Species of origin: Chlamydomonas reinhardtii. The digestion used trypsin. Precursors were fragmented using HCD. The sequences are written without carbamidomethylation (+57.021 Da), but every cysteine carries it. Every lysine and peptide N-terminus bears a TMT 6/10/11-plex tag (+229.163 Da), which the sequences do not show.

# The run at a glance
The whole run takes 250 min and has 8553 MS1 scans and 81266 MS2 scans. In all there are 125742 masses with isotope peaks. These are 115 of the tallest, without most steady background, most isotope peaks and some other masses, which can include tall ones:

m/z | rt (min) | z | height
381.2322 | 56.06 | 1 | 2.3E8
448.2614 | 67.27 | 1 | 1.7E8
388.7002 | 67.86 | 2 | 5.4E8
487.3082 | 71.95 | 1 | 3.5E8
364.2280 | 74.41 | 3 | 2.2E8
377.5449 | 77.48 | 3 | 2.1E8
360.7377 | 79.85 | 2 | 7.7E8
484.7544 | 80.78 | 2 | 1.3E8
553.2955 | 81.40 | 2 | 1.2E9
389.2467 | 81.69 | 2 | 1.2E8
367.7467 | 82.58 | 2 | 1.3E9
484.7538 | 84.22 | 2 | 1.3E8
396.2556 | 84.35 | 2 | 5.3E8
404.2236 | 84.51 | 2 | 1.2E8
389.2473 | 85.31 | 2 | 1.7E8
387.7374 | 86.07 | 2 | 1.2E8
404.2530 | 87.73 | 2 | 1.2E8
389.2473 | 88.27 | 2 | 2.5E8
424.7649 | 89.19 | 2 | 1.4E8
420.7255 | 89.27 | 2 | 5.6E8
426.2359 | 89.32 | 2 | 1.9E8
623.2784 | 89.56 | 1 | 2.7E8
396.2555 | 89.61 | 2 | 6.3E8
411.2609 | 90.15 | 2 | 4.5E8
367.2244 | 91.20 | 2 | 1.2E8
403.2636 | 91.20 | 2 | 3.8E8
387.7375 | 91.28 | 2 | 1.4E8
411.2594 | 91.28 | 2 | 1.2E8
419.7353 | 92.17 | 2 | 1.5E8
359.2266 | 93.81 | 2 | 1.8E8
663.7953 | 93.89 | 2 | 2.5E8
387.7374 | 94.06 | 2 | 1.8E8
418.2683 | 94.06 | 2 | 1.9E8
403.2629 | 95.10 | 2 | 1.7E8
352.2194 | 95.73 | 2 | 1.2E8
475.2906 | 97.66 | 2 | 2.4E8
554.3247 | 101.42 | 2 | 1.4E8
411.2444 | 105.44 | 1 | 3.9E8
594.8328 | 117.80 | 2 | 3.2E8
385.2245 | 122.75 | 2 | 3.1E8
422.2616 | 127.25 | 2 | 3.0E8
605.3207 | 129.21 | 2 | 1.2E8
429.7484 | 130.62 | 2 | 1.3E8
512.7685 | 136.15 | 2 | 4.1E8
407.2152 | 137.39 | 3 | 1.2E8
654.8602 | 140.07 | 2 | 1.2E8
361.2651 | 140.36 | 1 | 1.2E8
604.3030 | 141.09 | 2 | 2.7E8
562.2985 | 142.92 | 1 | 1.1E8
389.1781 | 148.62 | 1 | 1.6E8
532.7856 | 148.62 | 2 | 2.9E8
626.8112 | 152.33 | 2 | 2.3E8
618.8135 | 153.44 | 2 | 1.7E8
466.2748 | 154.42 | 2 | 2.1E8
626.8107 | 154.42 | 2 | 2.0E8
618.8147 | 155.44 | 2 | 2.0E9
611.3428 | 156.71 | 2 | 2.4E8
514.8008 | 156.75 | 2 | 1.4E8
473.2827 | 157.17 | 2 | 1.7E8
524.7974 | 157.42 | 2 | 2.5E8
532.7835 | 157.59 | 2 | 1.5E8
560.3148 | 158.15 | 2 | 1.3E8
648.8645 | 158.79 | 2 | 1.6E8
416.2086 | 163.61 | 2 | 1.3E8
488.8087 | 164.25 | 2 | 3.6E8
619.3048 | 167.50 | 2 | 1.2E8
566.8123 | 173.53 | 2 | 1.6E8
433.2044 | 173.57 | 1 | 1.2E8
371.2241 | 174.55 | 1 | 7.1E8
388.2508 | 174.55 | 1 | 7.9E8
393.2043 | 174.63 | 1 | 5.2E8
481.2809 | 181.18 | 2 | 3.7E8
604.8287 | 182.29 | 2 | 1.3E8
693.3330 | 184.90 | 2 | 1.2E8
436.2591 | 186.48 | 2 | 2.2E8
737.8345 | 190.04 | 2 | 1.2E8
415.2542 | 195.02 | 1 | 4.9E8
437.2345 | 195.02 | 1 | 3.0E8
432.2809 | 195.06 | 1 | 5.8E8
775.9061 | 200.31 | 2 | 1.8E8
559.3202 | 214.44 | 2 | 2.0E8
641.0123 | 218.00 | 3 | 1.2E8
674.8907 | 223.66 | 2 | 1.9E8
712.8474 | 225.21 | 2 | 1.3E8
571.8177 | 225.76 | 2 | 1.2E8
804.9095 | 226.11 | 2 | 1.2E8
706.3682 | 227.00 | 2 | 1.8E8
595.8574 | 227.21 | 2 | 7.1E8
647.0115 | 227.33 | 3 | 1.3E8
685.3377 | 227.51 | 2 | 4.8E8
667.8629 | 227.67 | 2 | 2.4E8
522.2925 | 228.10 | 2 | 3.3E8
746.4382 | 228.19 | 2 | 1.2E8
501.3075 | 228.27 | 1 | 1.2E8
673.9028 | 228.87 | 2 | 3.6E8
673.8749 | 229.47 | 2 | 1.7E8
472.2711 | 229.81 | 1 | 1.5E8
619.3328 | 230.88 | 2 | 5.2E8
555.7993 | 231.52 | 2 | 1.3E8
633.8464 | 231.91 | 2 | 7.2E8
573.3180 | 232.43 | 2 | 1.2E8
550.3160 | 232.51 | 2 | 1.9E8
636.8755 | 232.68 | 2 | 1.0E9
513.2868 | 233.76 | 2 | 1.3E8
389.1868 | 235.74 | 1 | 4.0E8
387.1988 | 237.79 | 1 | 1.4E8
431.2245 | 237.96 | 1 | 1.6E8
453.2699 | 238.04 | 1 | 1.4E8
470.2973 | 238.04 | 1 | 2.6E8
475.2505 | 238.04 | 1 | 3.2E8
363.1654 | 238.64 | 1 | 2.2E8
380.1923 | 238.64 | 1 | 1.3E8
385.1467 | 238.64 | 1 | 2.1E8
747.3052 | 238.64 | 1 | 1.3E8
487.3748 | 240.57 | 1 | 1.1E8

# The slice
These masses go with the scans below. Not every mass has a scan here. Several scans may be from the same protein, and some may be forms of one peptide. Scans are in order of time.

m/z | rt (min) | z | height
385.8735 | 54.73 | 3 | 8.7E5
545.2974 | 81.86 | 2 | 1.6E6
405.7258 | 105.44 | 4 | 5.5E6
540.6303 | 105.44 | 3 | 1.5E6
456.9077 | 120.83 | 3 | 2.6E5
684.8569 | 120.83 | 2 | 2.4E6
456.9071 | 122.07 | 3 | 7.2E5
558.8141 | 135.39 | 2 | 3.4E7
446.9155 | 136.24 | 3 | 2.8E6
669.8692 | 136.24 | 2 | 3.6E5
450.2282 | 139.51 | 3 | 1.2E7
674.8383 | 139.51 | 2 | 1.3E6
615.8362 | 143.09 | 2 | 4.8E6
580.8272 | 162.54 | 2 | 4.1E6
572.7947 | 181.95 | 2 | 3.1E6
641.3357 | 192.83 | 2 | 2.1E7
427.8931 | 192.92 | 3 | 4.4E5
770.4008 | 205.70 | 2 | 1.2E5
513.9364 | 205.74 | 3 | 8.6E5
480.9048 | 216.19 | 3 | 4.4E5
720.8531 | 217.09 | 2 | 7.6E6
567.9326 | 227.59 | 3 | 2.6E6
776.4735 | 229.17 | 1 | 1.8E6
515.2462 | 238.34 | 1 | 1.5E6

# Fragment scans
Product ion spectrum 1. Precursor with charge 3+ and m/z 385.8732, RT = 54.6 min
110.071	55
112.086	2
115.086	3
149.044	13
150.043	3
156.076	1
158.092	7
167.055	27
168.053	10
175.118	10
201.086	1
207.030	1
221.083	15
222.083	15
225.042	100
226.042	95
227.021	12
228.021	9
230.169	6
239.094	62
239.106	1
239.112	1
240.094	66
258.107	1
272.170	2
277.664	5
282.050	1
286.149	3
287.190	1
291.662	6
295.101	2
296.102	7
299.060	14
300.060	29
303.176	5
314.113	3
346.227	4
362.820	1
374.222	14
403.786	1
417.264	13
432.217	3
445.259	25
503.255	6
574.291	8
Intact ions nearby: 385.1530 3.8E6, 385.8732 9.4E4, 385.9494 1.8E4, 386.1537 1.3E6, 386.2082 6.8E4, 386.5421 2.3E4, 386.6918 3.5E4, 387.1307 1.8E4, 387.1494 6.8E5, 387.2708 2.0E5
Candidates, best first:
  GSAHAAEGAR: 0.95
Labelled peaks: 110.071 H immonium; 112.086 R-NH3 immonium; 158.092 y1-NH3; 175.118 y1; 230.169 whole tag; 258.107 int AEG; 286.149 y3-NH3; 287.190 b1; 291.662 b4^2+; 303.176 y3; 346.227 a2; 374.222 b2; 417.264 a3; 432.217 y4; 445.259 b3; 503.255 y5; 574.291 y6

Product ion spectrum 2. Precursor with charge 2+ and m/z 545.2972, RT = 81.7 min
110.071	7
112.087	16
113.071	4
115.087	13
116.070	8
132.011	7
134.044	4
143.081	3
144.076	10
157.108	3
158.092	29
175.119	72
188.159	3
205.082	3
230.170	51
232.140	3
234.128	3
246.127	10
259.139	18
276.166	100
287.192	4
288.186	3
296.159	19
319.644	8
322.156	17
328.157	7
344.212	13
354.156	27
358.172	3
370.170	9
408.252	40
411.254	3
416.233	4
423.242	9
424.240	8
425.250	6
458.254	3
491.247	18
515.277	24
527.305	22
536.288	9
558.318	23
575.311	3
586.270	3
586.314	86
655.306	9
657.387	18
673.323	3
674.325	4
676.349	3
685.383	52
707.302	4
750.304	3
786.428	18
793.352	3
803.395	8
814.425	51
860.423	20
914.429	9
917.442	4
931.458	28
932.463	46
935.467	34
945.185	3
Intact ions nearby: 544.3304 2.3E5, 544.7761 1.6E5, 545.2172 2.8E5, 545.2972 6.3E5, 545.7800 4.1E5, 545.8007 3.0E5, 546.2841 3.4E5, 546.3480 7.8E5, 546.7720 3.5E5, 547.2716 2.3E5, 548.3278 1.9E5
Candidates, best first:
  GGGGGAVETR: 0.99
Labelled peaks: 112.087 R-NH3 immonium; 157.108 y1-H2O; 158.092 y1-NH3; 175.119 y1; 230.170 whole tag; 259.139 y2-NH3; 276.166 y2; 287.192 b1; 344.212 b2; 458.254 b4; 515.277 b5; 536.288 parent-H2O^2+; 558.318 a6; 575.311 y5; 586.314 b6; 657.387 a7; 685.383 b7; 786.428 a8; 803.395 y9; 814.425 b8

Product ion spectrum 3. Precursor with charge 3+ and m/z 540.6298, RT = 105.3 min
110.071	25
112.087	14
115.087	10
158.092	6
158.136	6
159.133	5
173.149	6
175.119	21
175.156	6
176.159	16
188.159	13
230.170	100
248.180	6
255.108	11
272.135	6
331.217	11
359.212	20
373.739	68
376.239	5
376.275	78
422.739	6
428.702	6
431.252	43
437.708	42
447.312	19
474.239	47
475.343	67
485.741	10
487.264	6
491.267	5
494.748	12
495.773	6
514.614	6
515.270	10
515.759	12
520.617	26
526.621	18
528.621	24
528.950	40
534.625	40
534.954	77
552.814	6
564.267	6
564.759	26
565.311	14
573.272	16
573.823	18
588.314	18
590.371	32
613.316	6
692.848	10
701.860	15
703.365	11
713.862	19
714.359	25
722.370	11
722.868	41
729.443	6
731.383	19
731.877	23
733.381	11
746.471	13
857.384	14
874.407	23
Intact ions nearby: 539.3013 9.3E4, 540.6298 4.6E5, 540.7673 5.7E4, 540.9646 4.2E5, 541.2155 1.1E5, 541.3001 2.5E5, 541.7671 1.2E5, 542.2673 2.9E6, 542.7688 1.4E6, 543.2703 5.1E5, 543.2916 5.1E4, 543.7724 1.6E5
Candidates, best first:
  EDREDRDVK: 0.99
Labelled peaks: 112.087 R-NH3 immonium; 230.170 whole tag; 272.135 int DR; 331.217 a1; 359.212 b1; 373.739 y4^2+; 376.275 y1; 422.739 y5-NH3^2+; 428.702 b5-H2O^2+; 431.252 y5^2+; 437.708 b5^2+; 474.239 b2; 475.343 y2; 487.264 y6-NH3^2+; 495.773 y6^2+; 515.759 b6^2+; 534.625 parent-H2O^3+; 534.954 parent-NH3^3+; 564.267 b7-H2O^2+; 564.759 b7-NH3^2+; 565.311 y7-NH3^2+; 573.272 b7^2+; 573.823 y7^2+; 590.371 y3; 613.316 b3-NH3; 729.443 y4-NH3; 746.471 y4; 857.384 b5-NH3; 874.407 b5

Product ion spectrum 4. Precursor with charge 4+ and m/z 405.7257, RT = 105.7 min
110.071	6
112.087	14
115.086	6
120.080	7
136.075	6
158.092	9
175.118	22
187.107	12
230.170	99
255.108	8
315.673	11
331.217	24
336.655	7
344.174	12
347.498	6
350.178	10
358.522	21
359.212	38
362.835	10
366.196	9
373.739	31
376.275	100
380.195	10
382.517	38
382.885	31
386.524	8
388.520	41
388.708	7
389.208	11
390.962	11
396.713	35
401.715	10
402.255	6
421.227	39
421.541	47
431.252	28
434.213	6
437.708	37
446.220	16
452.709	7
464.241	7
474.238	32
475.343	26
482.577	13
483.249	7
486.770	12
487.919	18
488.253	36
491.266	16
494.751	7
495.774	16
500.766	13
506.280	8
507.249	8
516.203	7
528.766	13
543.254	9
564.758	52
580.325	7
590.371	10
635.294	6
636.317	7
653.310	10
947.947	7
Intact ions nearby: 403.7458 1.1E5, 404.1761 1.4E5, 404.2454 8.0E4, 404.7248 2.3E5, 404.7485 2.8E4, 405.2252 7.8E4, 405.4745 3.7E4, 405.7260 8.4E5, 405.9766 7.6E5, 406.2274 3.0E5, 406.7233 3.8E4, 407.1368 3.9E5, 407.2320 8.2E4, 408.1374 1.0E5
The same neutral mass as scan 3, at another charge and at about the same time. Recurring here: scan 3's b2, b5^2+, y1, y2, y3, y4^2+, y5^2+ and y6^2+.
Candidates, best first:
  EDREDRDVK: 0.99
Labelled peaks: 112.087 R-NH3 immonium; 230.170 whole tag; 315.673 b3^2+; 331.217 a1; 344.174 b6^3+; 359.212 b1; 373.739 y4^2+; 376.275 y1; 380.195 b4^2+; 382.517 b7^3+; 382.885 y7^3+; 421.227 y8^3+; 431.252 y5^2+; 437.708 b5^2+; 474.238 b2; 475.343 y2; 486.770 y6-H2O^2+; 495.774 y6^2+; 507.249 b6-NH3^2+; 516.203 int DRED; 564.758 b7-NH3^2+; 590.371 y3

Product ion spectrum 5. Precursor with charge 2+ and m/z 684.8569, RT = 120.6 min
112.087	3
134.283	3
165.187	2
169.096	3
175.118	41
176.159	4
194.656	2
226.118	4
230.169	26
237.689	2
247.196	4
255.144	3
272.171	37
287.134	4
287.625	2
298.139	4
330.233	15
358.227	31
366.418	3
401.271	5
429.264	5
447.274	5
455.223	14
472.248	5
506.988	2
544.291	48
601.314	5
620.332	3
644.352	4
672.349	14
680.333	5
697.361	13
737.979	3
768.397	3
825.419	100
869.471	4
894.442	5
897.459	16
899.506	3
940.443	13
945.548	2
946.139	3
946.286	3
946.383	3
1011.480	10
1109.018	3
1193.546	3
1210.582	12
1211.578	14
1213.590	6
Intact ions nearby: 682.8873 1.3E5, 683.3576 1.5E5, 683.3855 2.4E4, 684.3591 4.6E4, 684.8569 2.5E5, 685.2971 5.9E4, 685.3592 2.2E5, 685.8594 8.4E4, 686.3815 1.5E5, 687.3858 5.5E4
Candidates, best first:
  QADGAPGAPAER: 0.99
Labelled peaks: 112.087 R-NH3 immonium; 169.096 int AP; 175.118 y1; 226.118 int GAP; 230.169 whole tag; 287.134 y2-NH3; 298.139 int PAE; 330.233 a1; 358.227 b1; 401.271 a2; 429.264 b2; 455.223 y4-NH3; 472.248 y4; 544.291 b3; 601.314 b4; 644.352 a5; 672.349 b5; 680.333 y7-NH3; 697.361 y7; 768.397 y8; 825.419 y9; 869.471 a8; 897.459 b8; 940.443 y10; 1011.480 y11

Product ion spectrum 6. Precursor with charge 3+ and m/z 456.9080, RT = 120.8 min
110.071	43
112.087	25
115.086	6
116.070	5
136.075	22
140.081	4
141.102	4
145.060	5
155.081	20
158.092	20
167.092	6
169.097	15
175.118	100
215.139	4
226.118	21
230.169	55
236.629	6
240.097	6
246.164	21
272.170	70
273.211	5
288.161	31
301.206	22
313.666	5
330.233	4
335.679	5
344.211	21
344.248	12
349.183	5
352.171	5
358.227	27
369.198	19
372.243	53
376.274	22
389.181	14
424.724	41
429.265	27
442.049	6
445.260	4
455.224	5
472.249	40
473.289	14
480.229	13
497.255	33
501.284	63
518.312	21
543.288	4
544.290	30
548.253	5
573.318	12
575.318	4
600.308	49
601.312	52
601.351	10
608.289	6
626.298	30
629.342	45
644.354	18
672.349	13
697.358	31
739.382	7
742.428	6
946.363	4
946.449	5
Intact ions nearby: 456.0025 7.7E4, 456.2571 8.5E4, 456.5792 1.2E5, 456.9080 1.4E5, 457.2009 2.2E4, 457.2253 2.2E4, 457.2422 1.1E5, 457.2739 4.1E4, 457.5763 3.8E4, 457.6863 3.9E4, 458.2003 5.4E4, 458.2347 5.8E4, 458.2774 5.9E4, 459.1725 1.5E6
Same neutral mass as scan 5, in a different charge state and at about the same time. Recurring here: that scan's b1, b2, b3, b4, b5, y1, y4 and y7.
Candidates, best first:
  QADGAPGAPAER: 0.99
Labelled peaks: 112.087 R-NH3 immonium; 158.092 y1-NH3; 175.118 y1; 226.118 int GAP; 230.169 whole tag; 236.629 y4^2+; 330.233 a1; 349.183 y7^2+; 358.227 b1; 429.265 b2; 455.224 y4-NH3; 472.249 y4; 543.288 y5; 544.290 b3; 573.318 a4; 600.308 y6; 601.312 b4; 644.354 a5; 672.349 b5; 697.358 y7

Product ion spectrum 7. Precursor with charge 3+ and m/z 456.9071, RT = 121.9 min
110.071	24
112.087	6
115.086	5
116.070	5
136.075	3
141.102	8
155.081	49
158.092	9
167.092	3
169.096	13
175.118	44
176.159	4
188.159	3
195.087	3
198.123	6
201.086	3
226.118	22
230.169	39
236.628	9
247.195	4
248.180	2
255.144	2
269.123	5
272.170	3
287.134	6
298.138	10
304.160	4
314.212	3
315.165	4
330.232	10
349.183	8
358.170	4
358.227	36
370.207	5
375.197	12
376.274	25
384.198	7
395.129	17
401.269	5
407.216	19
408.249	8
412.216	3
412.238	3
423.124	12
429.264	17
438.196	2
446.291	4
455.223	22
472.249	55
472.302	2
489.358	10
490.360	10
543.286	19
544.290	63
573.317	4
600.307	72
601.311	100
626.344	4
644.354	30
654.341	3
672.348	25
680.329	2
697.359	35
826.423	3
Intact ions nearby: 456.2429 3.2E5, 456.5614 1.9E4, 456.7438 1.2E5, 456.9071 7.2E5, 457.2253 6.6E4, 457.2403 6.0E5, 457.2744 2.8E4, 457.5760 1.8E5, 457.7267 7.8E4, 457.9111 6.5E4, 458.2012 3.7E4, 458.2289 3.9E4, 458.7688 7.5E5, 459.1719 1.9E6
Same neutral mass as scan 5, at another charge. The peaks in common include scan 5's b1, b2, b3, b4, b5, y1, y4 and y7.
Candidates, best first:
  QADGAPGAPAER: 0.99
Labelled peaks: 112.087 R-NH3 immonium; 141.102 int AP-CO; 155.081 int PG; 158.092 y1-NH3; 169.096 int AP; 175.118 y1; 201.086 int AE; 226.118 int GAP; 230.169 whole tag; 236.628 y4^2+; 287.134 y2-NH3; 298.138 int PAE; 304.160 y2; 330.232 a1; 349.183 y7^2+; 358.170 y3-NH3; 358.227 b1; 375.197 y3; 401.269 a2; 412.238 b2-NH3; 429.264 b2; 455.223 y4-NH3; 472.249 y4; 543.286 y5; 544.290 b3; 573.317 a4; 600.307 y6; 601.311 b4; 644.354 a5; 654.341 b5-H2O; 672.348 b5; 680.329 y7-NH3; 697.359 y7; 826.423 b7

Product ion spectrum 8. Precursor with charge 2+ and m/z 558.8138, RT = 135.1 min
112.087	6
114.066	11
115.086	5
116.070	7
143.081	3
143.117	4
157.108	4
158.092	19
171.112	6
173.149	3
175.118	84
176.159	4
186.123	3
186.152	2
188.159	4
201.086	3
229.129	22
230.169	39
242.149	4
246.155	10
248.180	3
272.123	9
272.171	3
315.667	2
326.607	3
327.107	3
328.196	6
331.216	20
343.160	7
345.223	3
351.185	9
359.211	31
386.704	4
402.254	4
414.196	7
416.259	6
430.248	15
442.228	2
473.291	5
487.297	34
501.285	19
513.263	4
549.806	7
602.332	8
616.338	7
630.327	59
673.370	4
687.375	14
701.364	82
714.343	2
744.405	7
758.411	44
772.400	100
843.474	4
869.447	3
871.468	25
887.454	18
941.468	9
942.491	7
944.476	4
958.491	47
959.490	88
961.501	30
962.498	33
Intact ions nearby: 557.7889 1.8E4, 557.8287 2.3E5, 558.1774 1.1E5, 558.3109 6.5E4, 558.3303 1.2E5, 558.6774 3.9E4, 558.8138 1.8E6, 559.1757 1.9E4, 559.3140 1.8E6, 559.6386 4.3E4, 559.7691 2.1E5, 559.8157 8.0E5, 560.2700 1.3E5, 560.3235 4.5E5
Candidates, best first:
  EAAEAAVAR: 0.99
Labelled peaks: 112.087 R-NH3 immonium; 115.086 int AA-CO; 143.081 int AA; 143.117 int AV-CO; 157.108 y1-H2O; 158.092 y1-NH3; 171.112 int AV; 175.118 y1; 201.086 int AE; 229.129 y2-NH3; 230.169 whole tag; 242.149 int AAV; 246.155 y2; 272.123 int AAE; 328.196 y3-NH3; 331.216 a1; 343.160 int AAEA; 345.223 y3; 359.211 b1; 402.254 a2; 416.259 y4; 430.248 b2; 473.291 a3; 487.297 y5; 501.285 b3; 549.806 parent-H2O^2+; 602.332 a4; 616.338 y6; 630.327 b4; 673.370 a5; 687.375 y7; 701.364 b5; 744.405 a6; 758.411 y8; 772.400 b6; 843.474 a7; 871.468 b7

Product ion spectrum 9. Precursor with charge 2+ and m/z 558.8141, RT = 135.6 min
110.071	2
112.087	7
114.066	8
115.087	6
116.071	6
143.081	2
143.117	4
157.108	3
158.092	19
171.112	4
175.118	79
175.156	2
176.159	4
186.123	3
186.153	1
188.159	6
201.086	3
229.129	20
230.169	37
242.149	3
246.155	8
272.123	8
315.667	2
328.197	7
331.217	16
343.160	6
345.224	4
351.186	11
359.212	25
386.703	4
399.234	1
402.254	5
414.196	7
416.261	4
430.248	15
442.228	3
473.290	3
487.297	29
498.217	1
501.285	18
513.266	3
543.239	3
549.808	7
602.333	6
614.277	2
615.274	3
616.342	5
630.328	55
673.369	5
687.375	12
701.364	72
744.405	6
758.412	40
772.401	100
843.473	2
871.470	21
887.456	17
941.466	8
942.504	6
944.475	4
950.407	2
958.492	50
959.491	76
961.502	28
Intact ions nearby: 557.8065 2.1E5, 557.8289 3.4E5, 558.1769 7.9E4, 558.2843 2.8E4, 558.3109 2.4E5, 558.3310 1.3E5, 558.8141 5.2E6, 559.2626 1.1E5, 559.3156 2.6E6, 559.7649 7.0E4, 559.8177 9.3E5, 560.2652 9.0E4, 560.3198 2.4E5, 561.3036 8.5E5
Same precursor as scan 8. Shared peaks include scan 8's y1, y2, y3, y4, y5, y6, y7 and y8.
Candidates, best first:
  EAAEAAVAR: 0.99
Labelled peaks: 112.087 R-NH3 immonium; 115.087 int AA-CO; 143.081 int AA; 143.117 int AV-CO; 157.108 y1-H2O; 158.092 y1-NH3; 171.112 int AV; 175.118 y1; 201.086 int AE; 229.129 y2-NH3; 230.169 whole tag; 242.149 int AAV; 246.155 y2; 272.123 int AAE; 328.197 y3-NH3; 331.217 a1; 343.160 int AAEA; 345.224 y3; 359.212 b1; 399.234 y4-NH3; 402.254 a2; 416.261 y4; 430.248 b2; 473.290 a3; 487.297 y5; 501.285 b3; 549.808 parent-H2O^2+; 602.333 a4; 616.342 y6; 630.328 b4; 673.369 a5; 687.375 y7; 701.364 b5; 744.405 a6; 758.412 y8; 772.401 b6; 843.473 a7; 871.470 b7; 942.504 b8

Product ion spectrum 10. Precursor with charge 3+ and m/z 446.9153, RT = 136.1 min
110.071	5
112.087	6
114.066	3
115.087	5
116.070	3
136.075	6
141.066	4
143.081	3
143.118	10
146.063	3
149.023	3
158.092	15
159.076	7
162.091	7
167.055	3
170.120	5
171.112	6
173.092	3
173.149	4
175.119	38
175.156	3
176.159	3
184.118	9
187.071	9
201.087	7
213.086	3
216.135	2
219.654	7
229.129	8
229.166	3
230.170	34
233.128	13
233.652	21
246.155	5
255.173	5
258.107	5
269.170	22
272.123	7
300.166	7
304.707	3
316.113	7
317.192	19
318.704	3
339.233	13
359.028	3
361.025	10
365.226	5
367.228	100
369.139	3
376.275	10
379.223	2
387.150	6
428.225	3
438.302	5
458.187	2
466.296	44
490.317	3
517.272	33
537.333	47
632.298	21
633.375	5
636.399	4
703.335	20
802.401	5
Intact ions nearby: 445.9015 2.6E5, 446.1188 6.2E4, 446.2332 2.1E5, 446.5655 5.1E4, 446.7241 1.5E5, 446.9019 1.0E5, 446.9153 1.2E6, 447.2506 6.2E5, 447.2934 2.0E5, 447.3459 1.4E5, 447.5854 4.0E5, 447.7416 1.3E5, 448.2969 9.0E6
Candidates, best first:
  HVAVADAEAAR: 0.99
Labelled peaks: 110.071 H immonium; 112.087 R-NH3 immonium; 115.087 int AA-CO; 143.081 int AA; 143.118 int VA-CO; 158.092 y1-NH3; 159.076 int AD-CO; 171.112 int VA; 173.092 int AE-CO; 175.119 y1; 184.118 b1^2+; 187.071 int AD; 201.087 int AE; 229.129 y2-NH3; 230.170 whole tag; 233.652 b2^2+; 246.155 y2; 258.107 int ADA; 269.170 b3^2+; 272.123 int AEA; 300.166 y3-NH3; 316.113 int DAE; 317.192 y3; 318.704 b4^2+; 339.233 a1; 367.228 b1; 387.150 int ADAE; 428.225 y4-H2O; 438.302 a2; 466.296 b2; 517.272 y5; 537.333 b3; 632.298 y6; 636.399 b4; 703.335 y7; 802.401 y8

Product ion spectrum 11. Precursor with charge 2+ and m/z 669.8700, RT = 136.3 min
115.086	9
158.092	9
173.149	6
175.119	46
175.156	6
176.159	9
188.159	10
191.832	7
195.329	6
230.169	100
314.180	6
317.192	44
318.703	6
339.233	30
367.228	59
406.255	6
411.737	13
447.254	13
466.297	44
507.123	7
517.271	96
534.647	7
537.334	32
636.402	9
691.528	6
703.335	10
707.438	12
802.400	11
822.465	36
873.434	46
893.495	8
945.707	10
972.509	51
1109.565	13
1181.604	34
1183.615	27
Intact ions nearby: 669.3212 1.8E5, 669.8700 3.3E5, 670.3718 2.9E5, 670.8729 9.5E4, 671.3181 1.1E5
The same neutral mass as scan 10, at another charge and at about the same time. Recurring here: that scan's b2, b3, b4, y1, y3, y5, y7 and y8.
Candidates, best first:
  HVAVADAEAAR: 0.99
Labelled peaks: 158.092 y1-NH3; 175.119 y1; 230.169 whole tag; 317.192 y3; 339.233 a1; 367.228 b1; 411.737 b6^2+; 447.254 b7^2+; 466.297 b2; 517.271 y5; 537.334 b3; 636.402 b4; 703.335 y7; 707.438 b5; 802.400 y8; 822.465 b6; 873.434 y9; 893.495 b7; 972.509 y10

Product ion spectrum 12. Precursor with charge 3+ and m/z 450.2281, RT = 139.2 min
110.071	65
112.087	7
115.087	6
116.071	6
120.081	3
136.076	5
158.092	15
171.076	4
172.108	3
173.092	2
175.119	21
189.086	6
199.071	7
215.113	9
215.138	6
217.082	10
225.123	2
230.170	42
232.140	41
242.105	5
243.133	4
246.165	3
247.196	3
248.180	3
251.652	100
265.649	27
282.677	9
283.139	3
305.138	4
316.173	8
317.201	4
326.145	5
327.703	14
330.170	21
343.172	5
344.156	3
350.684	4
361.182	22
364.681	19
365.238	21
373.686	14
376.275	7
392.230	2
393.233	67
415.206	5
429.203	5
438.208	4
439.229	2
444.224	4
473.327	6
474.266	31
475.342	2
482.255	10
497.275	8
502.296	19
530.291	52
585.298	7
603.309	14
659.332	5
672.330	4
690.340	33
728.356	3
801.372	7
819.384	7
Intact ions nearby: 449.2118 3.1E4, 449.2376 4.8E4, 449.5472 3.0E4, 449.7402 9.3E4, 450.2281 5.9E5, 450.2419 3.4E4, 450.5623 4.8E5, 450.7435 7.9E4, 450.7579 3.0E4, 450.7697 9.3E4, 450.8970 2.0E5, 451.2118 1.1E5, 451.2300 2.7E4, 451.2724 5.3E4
Candidates, best first:
  YHESELEGR: 0.99
Labelled peaks: 110.071 H immonium; 112.087 R-NH3 immonium; 136.076 Y immonium; 158.092 y1-NH3; 175.119 y1; 189.086 int ES-CO; 199.071 int ES-H2O; 215.113 y2-NH3; 215.138 int EL-CO; 217.082 int ES; 225.123 int EL-H2O; 230.170 whole tag; 232.140 y2; 243.133 int EL; 265.649 b2^2+; 330.170 b3^2+; 343.172 y3-H2O; 344.156 y3-NH3; 361.182 y3; 364.681 b4-H2O^2+; 365.238 a1; 373.686 b4^2+; 393.233 b1; 429.203 b5-H2O^2+; 438.208 b5^2+; 444.224 parent-H2O^3+; 474.266 y4; 502.296 a2; 530.291 b2; 585.298 y5-H2O; 603.309 y5; 659.332 b3; 672.330 y6-H2O; 690.340 y6; 728.356 b4-H2O; 801.372 y7-H2O; 819.384 y7

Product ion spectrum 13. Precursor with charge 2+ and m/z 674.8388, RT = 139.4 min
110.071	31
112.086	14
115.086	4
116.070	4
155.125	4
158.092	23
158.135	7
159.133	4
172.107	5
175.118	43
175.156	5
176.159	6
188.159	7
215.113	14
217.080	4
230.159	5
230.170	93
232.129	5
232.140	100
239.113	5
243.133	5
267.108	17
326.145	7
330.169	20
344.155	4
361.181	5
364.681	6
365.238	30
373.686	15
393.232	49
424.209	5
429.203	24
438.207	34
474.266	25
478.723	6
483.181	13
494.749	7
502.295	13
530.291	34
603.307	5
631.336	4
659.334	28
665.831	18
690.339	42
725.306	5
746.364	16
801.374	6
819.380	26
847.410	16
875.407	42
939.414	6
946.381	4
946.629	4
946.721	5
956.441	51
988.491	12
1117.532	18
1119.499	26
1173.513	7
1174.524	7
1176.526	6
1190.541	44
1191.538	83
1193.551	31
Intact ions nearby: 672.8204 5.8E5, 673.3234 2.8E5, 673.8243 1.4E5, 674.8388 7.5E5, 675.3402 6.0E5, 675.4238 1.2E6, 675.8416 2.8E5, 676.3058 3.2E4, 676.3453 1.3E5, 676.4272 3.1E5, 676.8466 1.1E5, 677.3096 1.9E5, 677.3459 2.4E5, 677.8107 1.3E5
The same neutral mass as scan 12, at another charge and at about the same time. Shared peaks include that scan's b5^2+, y1, y2, y3, y4, y5, y6 and y7.
Candidates, best first:
  YHESELEGR: 0.99
Labelled peaks: 110.071 H immonium; 112.086 R-NH3 immonium; 158.092 y1-NH3; 175.118 y1; 215.113 y2-NH3; 217.080 int ES; 230.170 whole tag; 232.140 y2; 239.113 int HE-CO; 243.133 int EL; 267.108 int HE; 344.155 y3-NH3; 361.181 y3; 364.681 b4-H2O^2+; 365.238 a1; 373.686 b4^2+; 393.232 b1; 429.203 b5-H2O^2+; 438.207 b5^2+; 474.266 y4; 478.723 y8^2+; 483.181 int HESE; 494.749 b6^2+; 502.295 a2; 530.291 b2; 603.307 y5; 631.336 a3; 659.334 b3; 665.831 parent-H2O^2+; 690.339 y6; 746.364 b4; 801.374 y7-H2O; 819.380 y7; 847.410 a5; 875.407 b5; 939.414 y8-NH3; 956.441 y8; 988.491 b6; 1117.532 b7

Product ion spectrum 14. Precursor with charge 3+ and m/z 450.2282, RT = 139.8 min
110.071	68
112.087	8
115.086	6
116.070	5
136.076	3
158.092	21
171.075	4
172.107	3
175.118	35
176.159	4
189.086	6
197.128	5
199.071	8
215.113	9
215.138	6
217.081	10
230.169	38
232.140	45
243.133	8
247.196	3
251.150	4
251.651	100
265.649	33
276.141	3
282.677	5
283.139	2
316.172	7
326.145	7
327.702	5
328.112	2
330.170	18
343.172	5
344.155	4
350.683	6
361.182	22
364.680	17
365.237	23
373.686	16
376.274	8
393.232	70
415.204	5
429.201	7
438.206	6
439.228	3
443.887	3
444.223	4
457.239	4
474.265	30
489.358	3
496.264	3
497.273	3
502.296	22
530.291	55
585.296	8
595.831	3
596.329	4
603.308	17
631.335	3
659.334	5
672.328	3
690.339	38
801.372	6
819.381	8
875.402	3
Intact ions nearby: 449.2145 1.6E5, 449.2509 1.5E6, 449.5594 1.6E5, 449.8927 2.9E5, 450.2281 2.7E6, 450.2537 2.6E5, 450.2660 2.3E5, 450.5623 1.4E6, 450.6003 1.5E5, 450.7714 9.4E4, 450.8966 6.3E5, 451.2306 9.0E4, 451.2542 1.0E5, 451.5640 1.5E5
The same neutral mass as scan 13, in a different charge state and at about the same time. The peaks in common include that scan's b5^2+, y1, y2, y3, y4, y5, y6 and y7.
Candidates, best first:
  YHESELEGR: 0.99
Labelled peaks: 110.071 H immonium; 112.087 R-NH3 immonium; 136.076 Y immonium; 158.092 y1-NH3; 175.118 y1; 189.086 int ES-CO; 199.071 int ES-H2O; 215.113 y2-NH3; 215.138 int EL-CO; 217.081 int ES; 230.169 whole tag; 232.140 y2; 243.133 int EL; 265.649 b2^2+; 330.170 b3^2+; 343.172 y3-H2O; 344.155 y3-NH3; 361.182 y3; 364.680 b4-H2O^2+; 365.237 a1; 373.686 b4^2+; 393.232 b1; 429.201 b5-H2O^2+; 438.206 b5^2+; 444.223 parent-H2O^3+; 457.239 y4-NH3; 474.265 y4; 502.296 a2; 530.291 b2; 585.296 y5-H2O; 603.308 y5; 631.335 a3; 659.334 b3; 672.328 y6-H2O; 690.339 y6; 801.372 y7-H2O; 819.381 y7; 875.402 b5

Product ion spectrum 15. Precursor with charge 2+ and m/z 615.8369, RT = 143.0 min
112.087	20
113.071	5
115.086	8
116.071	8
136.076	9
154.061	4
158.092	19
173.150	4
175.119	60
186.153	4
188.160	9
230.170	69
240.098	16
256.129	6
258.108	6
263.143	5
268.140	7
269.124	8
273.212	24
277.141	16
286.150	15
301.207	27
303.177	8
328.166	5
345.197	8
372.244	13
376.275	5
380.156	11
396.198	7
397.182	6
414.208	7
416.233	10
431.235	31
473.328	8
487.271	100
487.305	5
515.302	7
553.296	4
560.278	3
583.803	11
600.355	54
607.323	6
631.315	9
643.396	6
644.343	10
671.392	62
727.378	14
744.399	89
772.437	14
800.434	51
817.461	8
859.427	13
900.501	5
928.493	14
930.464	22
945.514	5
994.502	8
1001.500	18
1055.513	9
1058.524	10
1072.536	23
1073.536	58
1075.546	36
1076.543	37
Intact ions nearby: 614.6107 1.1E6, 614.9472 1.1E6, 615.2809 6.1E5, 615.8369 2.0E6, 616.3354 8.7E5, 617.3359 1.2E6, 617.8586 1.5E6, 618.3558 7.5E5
Candidates, best first:
  AADLAEQQR: 0.99
Labelled peaks: 112.087 R-NH3 immonium; 158.092 y1-NH3; 175.119 y1; 230.170 whole tag; 240.098 int EQ-H2O; 258.108 int EQ; 273.212 a1; 286.150 y2-NH3; 301.207 b1; 303.177 y2; 372.244 b2; 414.208 y3-NH3; 431.235 y3; 487.271 b3; 560.278 y4; 600.355 b4; 607.323 parent-NH3^2+; 631.315 y5; 643.396 a5; 671.392 b5; 727.378 y6-NH3; 744.399 y6; 772.437 a6; 800.434 b6; 859.427 y7; 900.501 a7; 928.493 b7; 930.464 y8

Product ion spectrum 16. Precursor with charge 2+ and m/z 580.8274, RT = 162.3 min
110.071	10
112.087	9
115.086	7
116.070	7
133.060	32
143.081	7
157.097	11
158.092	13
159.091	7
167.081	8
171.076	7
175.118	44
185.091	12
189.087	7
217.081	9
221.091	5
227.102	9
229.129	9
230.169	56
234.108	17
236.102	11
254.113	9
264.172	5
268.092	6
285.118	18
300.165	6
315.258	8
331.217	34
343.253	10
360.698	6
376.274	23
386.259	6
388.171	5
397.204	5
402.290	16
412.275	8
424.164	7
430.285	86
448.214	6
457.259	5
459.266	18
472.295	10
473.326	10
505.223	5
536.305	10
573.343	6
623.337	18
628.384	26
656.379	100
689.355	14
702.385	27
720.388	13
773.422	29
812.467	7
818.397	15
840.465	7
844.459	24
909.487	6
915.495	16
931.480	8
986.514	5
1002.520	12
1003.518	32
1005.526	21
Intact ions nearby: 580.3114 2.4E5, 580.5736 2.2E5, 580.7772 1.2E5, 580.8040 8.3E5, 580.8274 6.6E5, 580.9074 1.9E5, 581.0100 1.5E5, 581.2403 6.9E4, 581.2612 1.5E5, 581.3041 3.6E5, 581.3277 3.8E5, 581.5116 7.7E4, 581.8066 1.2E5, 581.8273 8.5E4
Candidates, best first:
  LETEAAAAR: 0.99
Labelled peaks: 112.087 R-NH3 immonium; 158.092 y1-NH3; 175.118 y1; 229.129 y2-NH3; 230.169 whole tag; 300.165 y3-NH3; 315.258 a1; 343.253 b1; 459.266 y5; 472.295 b2; 573.343 b3; 689.355 y7; 702.385 b4; 773.422 b5; 818.397 y8; 844.459 b6; 915.495 b7

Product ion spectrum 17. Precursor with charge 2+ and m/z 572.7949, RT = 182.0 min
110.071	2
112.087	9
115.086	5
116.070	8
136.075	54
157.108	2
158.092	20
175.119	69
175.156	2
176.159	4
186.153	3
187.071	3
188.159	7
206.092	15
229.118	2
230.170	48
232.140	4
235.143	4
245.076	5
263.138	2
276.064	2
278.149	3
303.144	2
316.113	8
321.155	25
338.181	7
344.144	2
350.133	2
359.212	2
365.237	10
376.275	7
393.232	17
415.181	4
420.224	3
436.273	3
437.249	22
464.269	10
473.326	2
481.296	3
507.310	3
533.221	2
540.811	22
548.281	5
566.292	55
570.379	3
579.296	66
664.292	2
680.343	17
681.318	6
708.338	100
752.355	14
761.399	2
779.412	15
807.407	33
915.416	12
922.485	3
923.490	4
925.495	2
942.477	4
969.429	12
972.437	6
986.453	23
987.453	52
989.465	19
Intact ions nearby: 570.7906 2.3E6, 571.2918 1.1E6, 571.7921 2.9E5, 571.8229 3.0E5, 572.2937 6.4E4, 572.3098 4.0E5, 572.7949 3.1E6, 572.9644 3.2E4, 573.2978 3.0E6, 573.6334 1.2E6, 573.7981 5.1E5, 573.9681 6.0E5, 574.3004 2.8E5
Candidates, best first:
  YADEVYR: 0.99
Labelled peaks: 112.087 R-NH3 immonium; 136.075 Y immonium; 157.108 y1-H2O; 158.092 y1-NH3; 175.119 y1; 187.071 int AD; 229.118 int EV; 230.170 whole tag; 235.143 int VY-CO; 245.076 int DE; 263.138 int VY; 316.113 int ADE; 321.155 y2-NH3; 338.181 y2; 344.144 int DEV; 365.237 a1; 393.232 b1; 415.181 int ADEV; 420.224 y3-NH3; 436.273 a2; 437.249 y3; 464.269 b2; 548.281 y4-H2O; 566.292 y4; 579.296 b3; 664.292 y5-NH3; 680.343 a4; 681.318 y5; 708.338 b4; 752.355 y6; 779.412 a5; 807.407 b5

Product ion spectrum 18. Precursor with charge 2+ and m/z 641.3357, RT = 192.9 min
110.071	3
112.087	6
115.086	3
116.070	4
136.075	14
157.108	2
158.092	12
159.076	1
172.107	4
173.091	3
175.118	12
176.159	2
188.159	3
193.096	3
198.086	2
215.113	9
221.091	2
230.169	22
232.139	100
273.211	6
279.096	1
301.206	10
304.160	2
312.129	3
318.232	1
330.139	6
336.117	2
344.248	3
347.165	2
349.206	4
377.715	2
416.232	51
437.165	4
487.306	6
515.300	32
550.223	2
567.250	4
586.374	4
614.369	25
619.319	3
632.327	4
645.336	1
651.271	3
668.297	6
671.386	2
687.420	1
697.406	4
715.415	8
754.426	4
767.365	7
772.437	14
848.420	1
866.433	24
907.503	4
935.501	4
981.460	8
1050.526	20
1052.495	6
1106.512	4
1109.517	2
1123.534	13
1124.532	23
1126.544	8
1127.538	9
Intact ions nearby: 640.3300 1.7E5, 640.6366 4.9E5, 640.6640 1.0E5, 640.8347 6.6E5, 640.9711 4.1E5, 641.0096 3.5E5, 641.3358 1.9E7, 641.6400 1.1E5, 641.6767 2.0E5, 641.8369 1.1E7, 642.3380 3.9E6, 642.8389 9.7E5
Candidates, best first:
  ADVVTGYDGR: 0.99
Labelled peaks: 112.087 R-NH3 immonium; 136.075 Y immonium; 157.108 y1-H2O; 158.092 y1-NH3; 159.076 int TG; 175.118 y1; 193.096 int GY-CO; 215.113 y2-NH3; 221.091 int GY; 230.169 whole tag; 232.139 y2; 273.211 a1; 279.096 int YD; 301.206 b1; 330.139 y3-NH3; 336.117 int GYD; 347.165 y3; 416.232 b2; 437.165 int TGYD; 487.306 a3; 515.300 b3; 550.223 y5-NH3; 567.250 y5; 586.374 a4; 614.369 b4; 632.327 parent-H2O^2+; 651.271 y6-NH3; 668.297 y6; 687.420 a5; 697.406 b5-H2O; 715.415 b5; 754.426 b6-H2O; 767.365 y7; 772.437 b6; 848.420 y8-H2O; 866.433 y8; 907.503 a7; 935.501 b7; 981.460 y9; 1050.526 b8

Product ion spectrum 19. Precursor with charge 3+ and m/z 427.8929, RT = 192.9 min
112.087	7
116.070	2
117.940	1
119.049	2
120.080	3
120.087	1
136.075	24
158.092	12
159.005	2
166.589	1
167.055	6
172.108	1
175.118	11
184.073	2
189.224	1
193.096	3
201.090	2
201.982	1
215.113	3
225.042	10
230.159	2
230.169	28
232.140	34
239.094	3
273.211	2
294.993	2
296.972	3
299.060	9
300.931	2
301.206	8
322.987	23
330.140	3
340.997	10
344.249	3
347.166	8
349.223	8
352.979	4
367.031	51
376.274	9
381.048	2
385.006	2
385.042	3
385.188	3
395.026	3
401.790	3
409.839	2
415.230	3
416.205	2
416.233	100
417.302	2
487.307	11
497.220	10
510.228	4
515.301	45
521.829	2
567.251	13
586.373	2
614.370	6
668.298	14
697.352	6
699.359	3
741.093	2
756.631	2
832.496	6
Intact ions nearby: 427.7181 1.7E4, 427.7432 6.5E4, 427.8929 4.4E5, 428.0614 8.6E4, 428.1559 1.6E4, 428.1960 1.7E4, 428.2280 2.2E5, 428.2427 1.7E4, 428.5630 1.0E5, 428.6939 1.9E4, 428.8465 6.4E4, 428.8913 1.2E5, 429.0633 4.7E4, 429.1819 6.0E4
Same neutral mass as scan 18, at another charge and at about the same time. Shared peaks include that scan's b2, b3, b4, y1, y2, y3, y5 and y6.
Candidates, best first:
  ADVVTGYDGR: 0.99
Labelled peaks: 112.087 R-NH3 immonium; 136.075 Y immonium; 158.092 y1-NH3; 175.118 y1; 215.113 y2-NH3; 230.169 whole tag; 232.140 y2; 273.211 a1; 301.206 b1; 330.140 y3-NH3; 347.166 y3; 416.233 b2; 487.307 a3; 510.228 y4; 515.301 b3; 567.251 y5; 586.373 a4; 614.370 b4; 668.298 y6

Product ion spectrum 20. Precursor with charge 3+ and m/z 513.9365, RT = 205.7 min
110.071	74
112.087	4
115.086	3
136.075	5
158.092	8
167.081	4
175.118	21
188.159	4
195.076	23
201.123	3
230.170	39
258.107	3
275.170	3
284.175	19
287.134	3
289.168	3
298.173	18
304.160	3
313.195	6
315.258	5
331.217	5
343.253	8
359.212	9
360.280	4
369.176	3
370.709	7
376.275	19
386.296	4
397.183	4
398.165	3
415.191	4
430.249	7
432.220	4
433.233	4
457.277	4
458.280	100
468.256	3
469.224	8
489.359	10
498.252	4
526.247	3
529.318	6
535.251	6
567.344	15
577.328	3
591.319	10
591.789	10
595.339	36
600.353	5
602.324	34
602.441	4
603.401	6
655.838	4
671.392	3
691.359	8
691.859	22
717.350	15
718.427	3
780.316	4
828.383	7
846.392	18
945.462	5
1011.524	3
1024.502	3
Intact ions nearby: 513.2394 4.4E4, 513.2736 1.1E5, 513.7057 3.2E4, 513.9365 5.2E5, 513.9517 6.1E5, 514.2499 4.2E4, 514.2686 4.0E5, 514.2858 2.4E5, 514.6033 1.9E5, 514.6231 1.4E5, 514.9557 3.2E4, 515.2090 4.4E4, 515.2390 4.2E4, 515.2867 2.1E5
Candidates, best first:
  LDHVEDGLQER: 0.99
Labelled peaks: 110.071 H immonium; 112.087 R-NH3 immonium; 158.092 y1-NH3; 175.118 y1; 230.170 whole tag; 258.107 int QE; 287.134 y2-NH3; 289.168 b3-H2O^2+; 298.173 b3^2+; 304.160 y2; 315.258 a1; 343.253 b1; 415.191 y3-NH3; 432.220 y3; 458.280 b2; 498.252 b7^2+; 567.344 a3; 577.328 b3-H2O; 595.339 b3; 602.324 y5; 717.350 y6; 828.383 y7-H2O; 846.392 y7; 945.462 y8

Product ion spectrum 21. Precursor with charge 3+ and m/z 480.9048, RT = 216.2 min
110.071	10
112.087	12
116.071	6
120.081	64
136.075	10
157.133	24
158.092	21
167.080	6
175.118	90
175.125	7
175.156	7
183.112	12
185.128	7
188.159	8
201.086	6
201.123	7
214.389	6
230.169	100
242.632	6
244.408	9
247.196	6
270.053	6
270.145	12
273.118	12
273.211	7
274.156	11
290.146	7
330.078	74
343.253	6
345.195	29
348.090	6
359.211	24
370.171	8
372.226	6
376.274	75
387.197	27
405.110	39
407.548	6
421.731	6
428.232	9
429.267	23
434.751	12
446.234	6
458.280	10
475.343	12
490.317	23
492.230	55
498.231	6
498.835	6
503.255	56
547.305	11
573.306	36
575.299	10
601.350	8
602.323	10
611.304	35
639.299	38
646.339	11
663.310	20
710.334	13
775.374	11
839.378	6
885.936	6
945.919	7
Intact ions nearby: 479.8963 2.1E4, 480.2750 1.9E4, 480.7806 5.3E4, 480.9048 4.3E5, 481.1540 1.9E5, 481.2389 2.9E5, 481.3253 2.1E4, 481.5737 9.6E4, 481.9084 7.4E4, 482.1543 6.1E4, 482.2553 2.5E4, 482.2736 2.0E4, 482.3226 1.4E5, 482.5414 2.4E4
Candidates, best first:
  DM(ox)FAEVGGVDR: 0.99
Labelled peaks: 112.087 R-NH3 immonium; 120.081 F immonium; 158.092 y1-NH3; 175.118 y1; 230.169 whole tag; 273.118 y2-NH3; 290.146 y2; 345.195 b1; 428.232 b2-CH4SO; 446.234 y4; 492.230 b2; 503.255 y5; 575.299 b3-CH4SO; 602.323 y6; 611.304 a3; 639.299 b3; 646.339 b4-CH4SO; 710.334 b4; 775.374 b5-CH4SO; 839.378 b5

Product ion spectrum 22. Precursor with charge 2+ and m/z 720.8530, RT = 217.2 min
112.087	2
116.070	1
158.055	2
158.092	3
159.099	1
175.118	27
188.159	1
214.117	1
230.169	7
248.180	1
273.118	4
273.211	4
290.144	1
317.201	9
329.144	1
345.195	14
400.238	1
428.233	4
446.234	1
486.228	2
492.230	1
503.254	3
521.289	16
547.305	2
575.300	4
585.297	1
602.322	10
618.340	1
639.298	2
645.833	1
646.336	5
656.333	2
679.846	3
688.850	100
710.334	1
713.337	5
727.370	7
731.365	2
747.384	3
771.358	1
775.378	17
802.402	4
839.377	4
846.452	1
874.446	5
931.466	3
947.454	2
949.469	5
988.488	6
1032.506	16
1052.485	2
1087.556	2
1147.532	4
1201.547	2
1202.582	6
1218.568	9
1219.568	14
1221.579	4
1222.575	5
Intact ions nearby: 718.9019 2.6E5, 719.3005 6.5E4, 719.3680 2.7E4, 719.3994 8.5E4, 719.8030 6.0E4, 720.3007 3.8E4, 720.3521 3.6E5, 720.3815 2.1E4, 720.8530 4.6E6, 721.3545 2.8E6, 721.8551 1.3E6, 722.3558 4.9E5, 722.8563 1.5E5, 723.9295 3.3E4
The same neutral mass as scan 21, in a different charge state. Recurring here: scan 21's b3, b4, b5, y1, y2, y4, y5 and y6.
Candidates, best first:
  DM(ox)FAEVGGVDR: 0.99
Labelled peaks: 112.087 R-NH3 immonium; 158.092 y1-NH3; 175.118 y1; 214.117 int VGG; 230.169 whole tag; 273.118 y2-NH3; 290.144 y2; 317.201 a1; 329.144 int GGVD; 345.195 b1; 428.233 b2-CH4SO; 446.234 y4; 486.228 y5-NH3; 492.230 b2; 503.254 y5; 575.300 b3-CH4SO; 585.297 y6-NH3; 602.322 y6; 639.298 b3; 646.336 b4-CH4SO; 688.850 parent-CH4SO^2+; 710.334 b4; 731.365 y7; 775.378 b5-CH4SO; 802.402 y8; 839.377 b5; 874.446 b6-CH4SO; 931.466 y9-H2O; 949.469 y9; 988.488 b8-CH4SO; 1032.506 y10-CH4SO; 1052.485 b8; 1087.556 b9-CH4SO; 1202.582 b10-CH4SO

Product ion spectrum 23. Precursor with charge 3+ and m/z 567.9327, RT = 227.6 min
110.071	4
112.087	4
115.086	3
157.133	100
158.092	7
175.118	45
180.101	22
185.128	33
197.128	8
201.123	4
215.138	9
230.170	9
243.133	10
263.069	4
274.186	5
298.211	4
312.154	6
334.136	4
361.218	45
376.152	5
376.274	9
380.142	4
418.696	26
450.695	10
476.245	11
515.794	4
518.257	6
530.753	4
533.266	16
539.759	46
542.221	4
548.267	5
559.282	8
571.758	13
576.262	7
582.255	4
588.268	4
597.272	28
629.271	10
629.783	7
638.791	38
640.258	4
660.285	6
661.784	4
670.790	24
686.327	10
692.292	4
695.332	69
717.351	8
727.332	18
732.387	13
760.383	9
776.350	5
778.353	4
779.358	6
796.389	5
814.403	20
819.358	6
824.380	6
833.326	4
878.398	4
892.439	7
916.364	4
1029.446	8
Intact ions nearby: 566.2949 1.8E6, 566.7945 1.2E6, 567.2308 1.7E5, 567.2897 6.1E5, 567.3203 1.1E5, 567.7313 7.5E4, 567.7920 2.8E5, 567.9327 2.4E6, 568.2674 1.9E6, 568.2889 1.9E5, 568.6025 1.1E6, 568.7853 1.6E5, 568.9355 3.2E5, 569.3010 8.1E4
Candidates, best first: not identified

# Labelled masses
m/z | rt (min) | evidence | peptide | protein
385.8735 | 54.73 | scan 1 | GSAHAAEGAR | Uncharacterized protein (A0A2K3D1M4)
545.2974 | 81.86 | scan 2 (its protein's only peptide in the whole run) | GGGGGAVETR | Uncharacterized protein (A0A2K3DA06) (rests on one peptide)
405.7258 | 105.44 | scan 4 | EDREDRDVK | GBP1
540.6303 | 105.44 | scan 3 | EDREDRDVK | GBP1
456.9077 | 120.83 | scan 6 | QADGAPGAPAER | GBP1
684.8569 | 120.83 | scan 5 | QADGAPGAPAER | GBP1
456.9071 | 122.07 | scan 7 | QADGAPGAPAER | GBP1
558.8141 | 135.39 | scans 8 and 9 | EAAEAAVAR | GBP1
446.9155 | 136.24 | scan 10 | HVAVADAEAAR | Uncharacterized protein (A0A2K3D1M4)
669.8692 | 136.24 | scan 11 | HVAVADAEAAR | Uncharacterized protein (A0A2K3D1M4)
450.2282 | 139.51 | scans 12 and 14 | YHESELEGR | GBP1
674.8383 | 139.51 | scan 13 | YHESELEGR | GBP1
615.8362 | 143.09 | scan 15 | AADLAEQQR | Uncharacterized protein (A0A2K3D1M4)
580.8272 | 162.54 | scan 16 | LETEAAAAR | Uncharacterized protein (A0A2K3D1M4)
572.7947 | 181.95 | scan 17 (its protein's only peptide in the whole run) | YADEVYR | Uncharacterized protein (A8I4R4) (rests on one peptide)
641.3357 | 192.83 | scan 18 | ADVVTGYDGR | GBP1
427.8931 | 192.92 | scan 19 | ADVVTGYDGR | GBP1
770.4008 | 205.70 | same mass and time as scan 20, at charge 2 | LDHVEDGLQER | Uncharacterized protein (A0A2K3D1M4)
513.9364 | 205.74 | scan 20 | LDHVEDGLQER | Uncharacterized protein (A0A2K3D1M4)
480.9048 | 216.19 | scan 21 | DM(ox)FAEVGGVDR | GBP1
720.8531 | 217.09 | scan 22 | DM(ox)FAEVGGVDR | GBP1
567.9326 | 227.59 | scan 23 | not assigned | -
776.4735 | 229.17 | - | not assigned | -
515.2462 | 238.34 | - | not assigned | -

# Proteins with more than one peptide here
- Scans 1, 10, 11, 15, 16 and 20: 5 peptides of Uncharacterized protein (CHLRE_12g483800v5, A0A2K3D1M4). These scans cover residues 716-724, 935-945, 949-957, 1065-1075 and 1148-1157 of its 2528 residues.
- Scans 3, 4, 5, 6, 7, 8, 9, 12, 13, 14, 18, 19, 21 and 22: 6 peptides of Gbp1p (GBP1, Q39568). These scans cover residues 85-105, 161-181 and 194-211 of its 221 residues.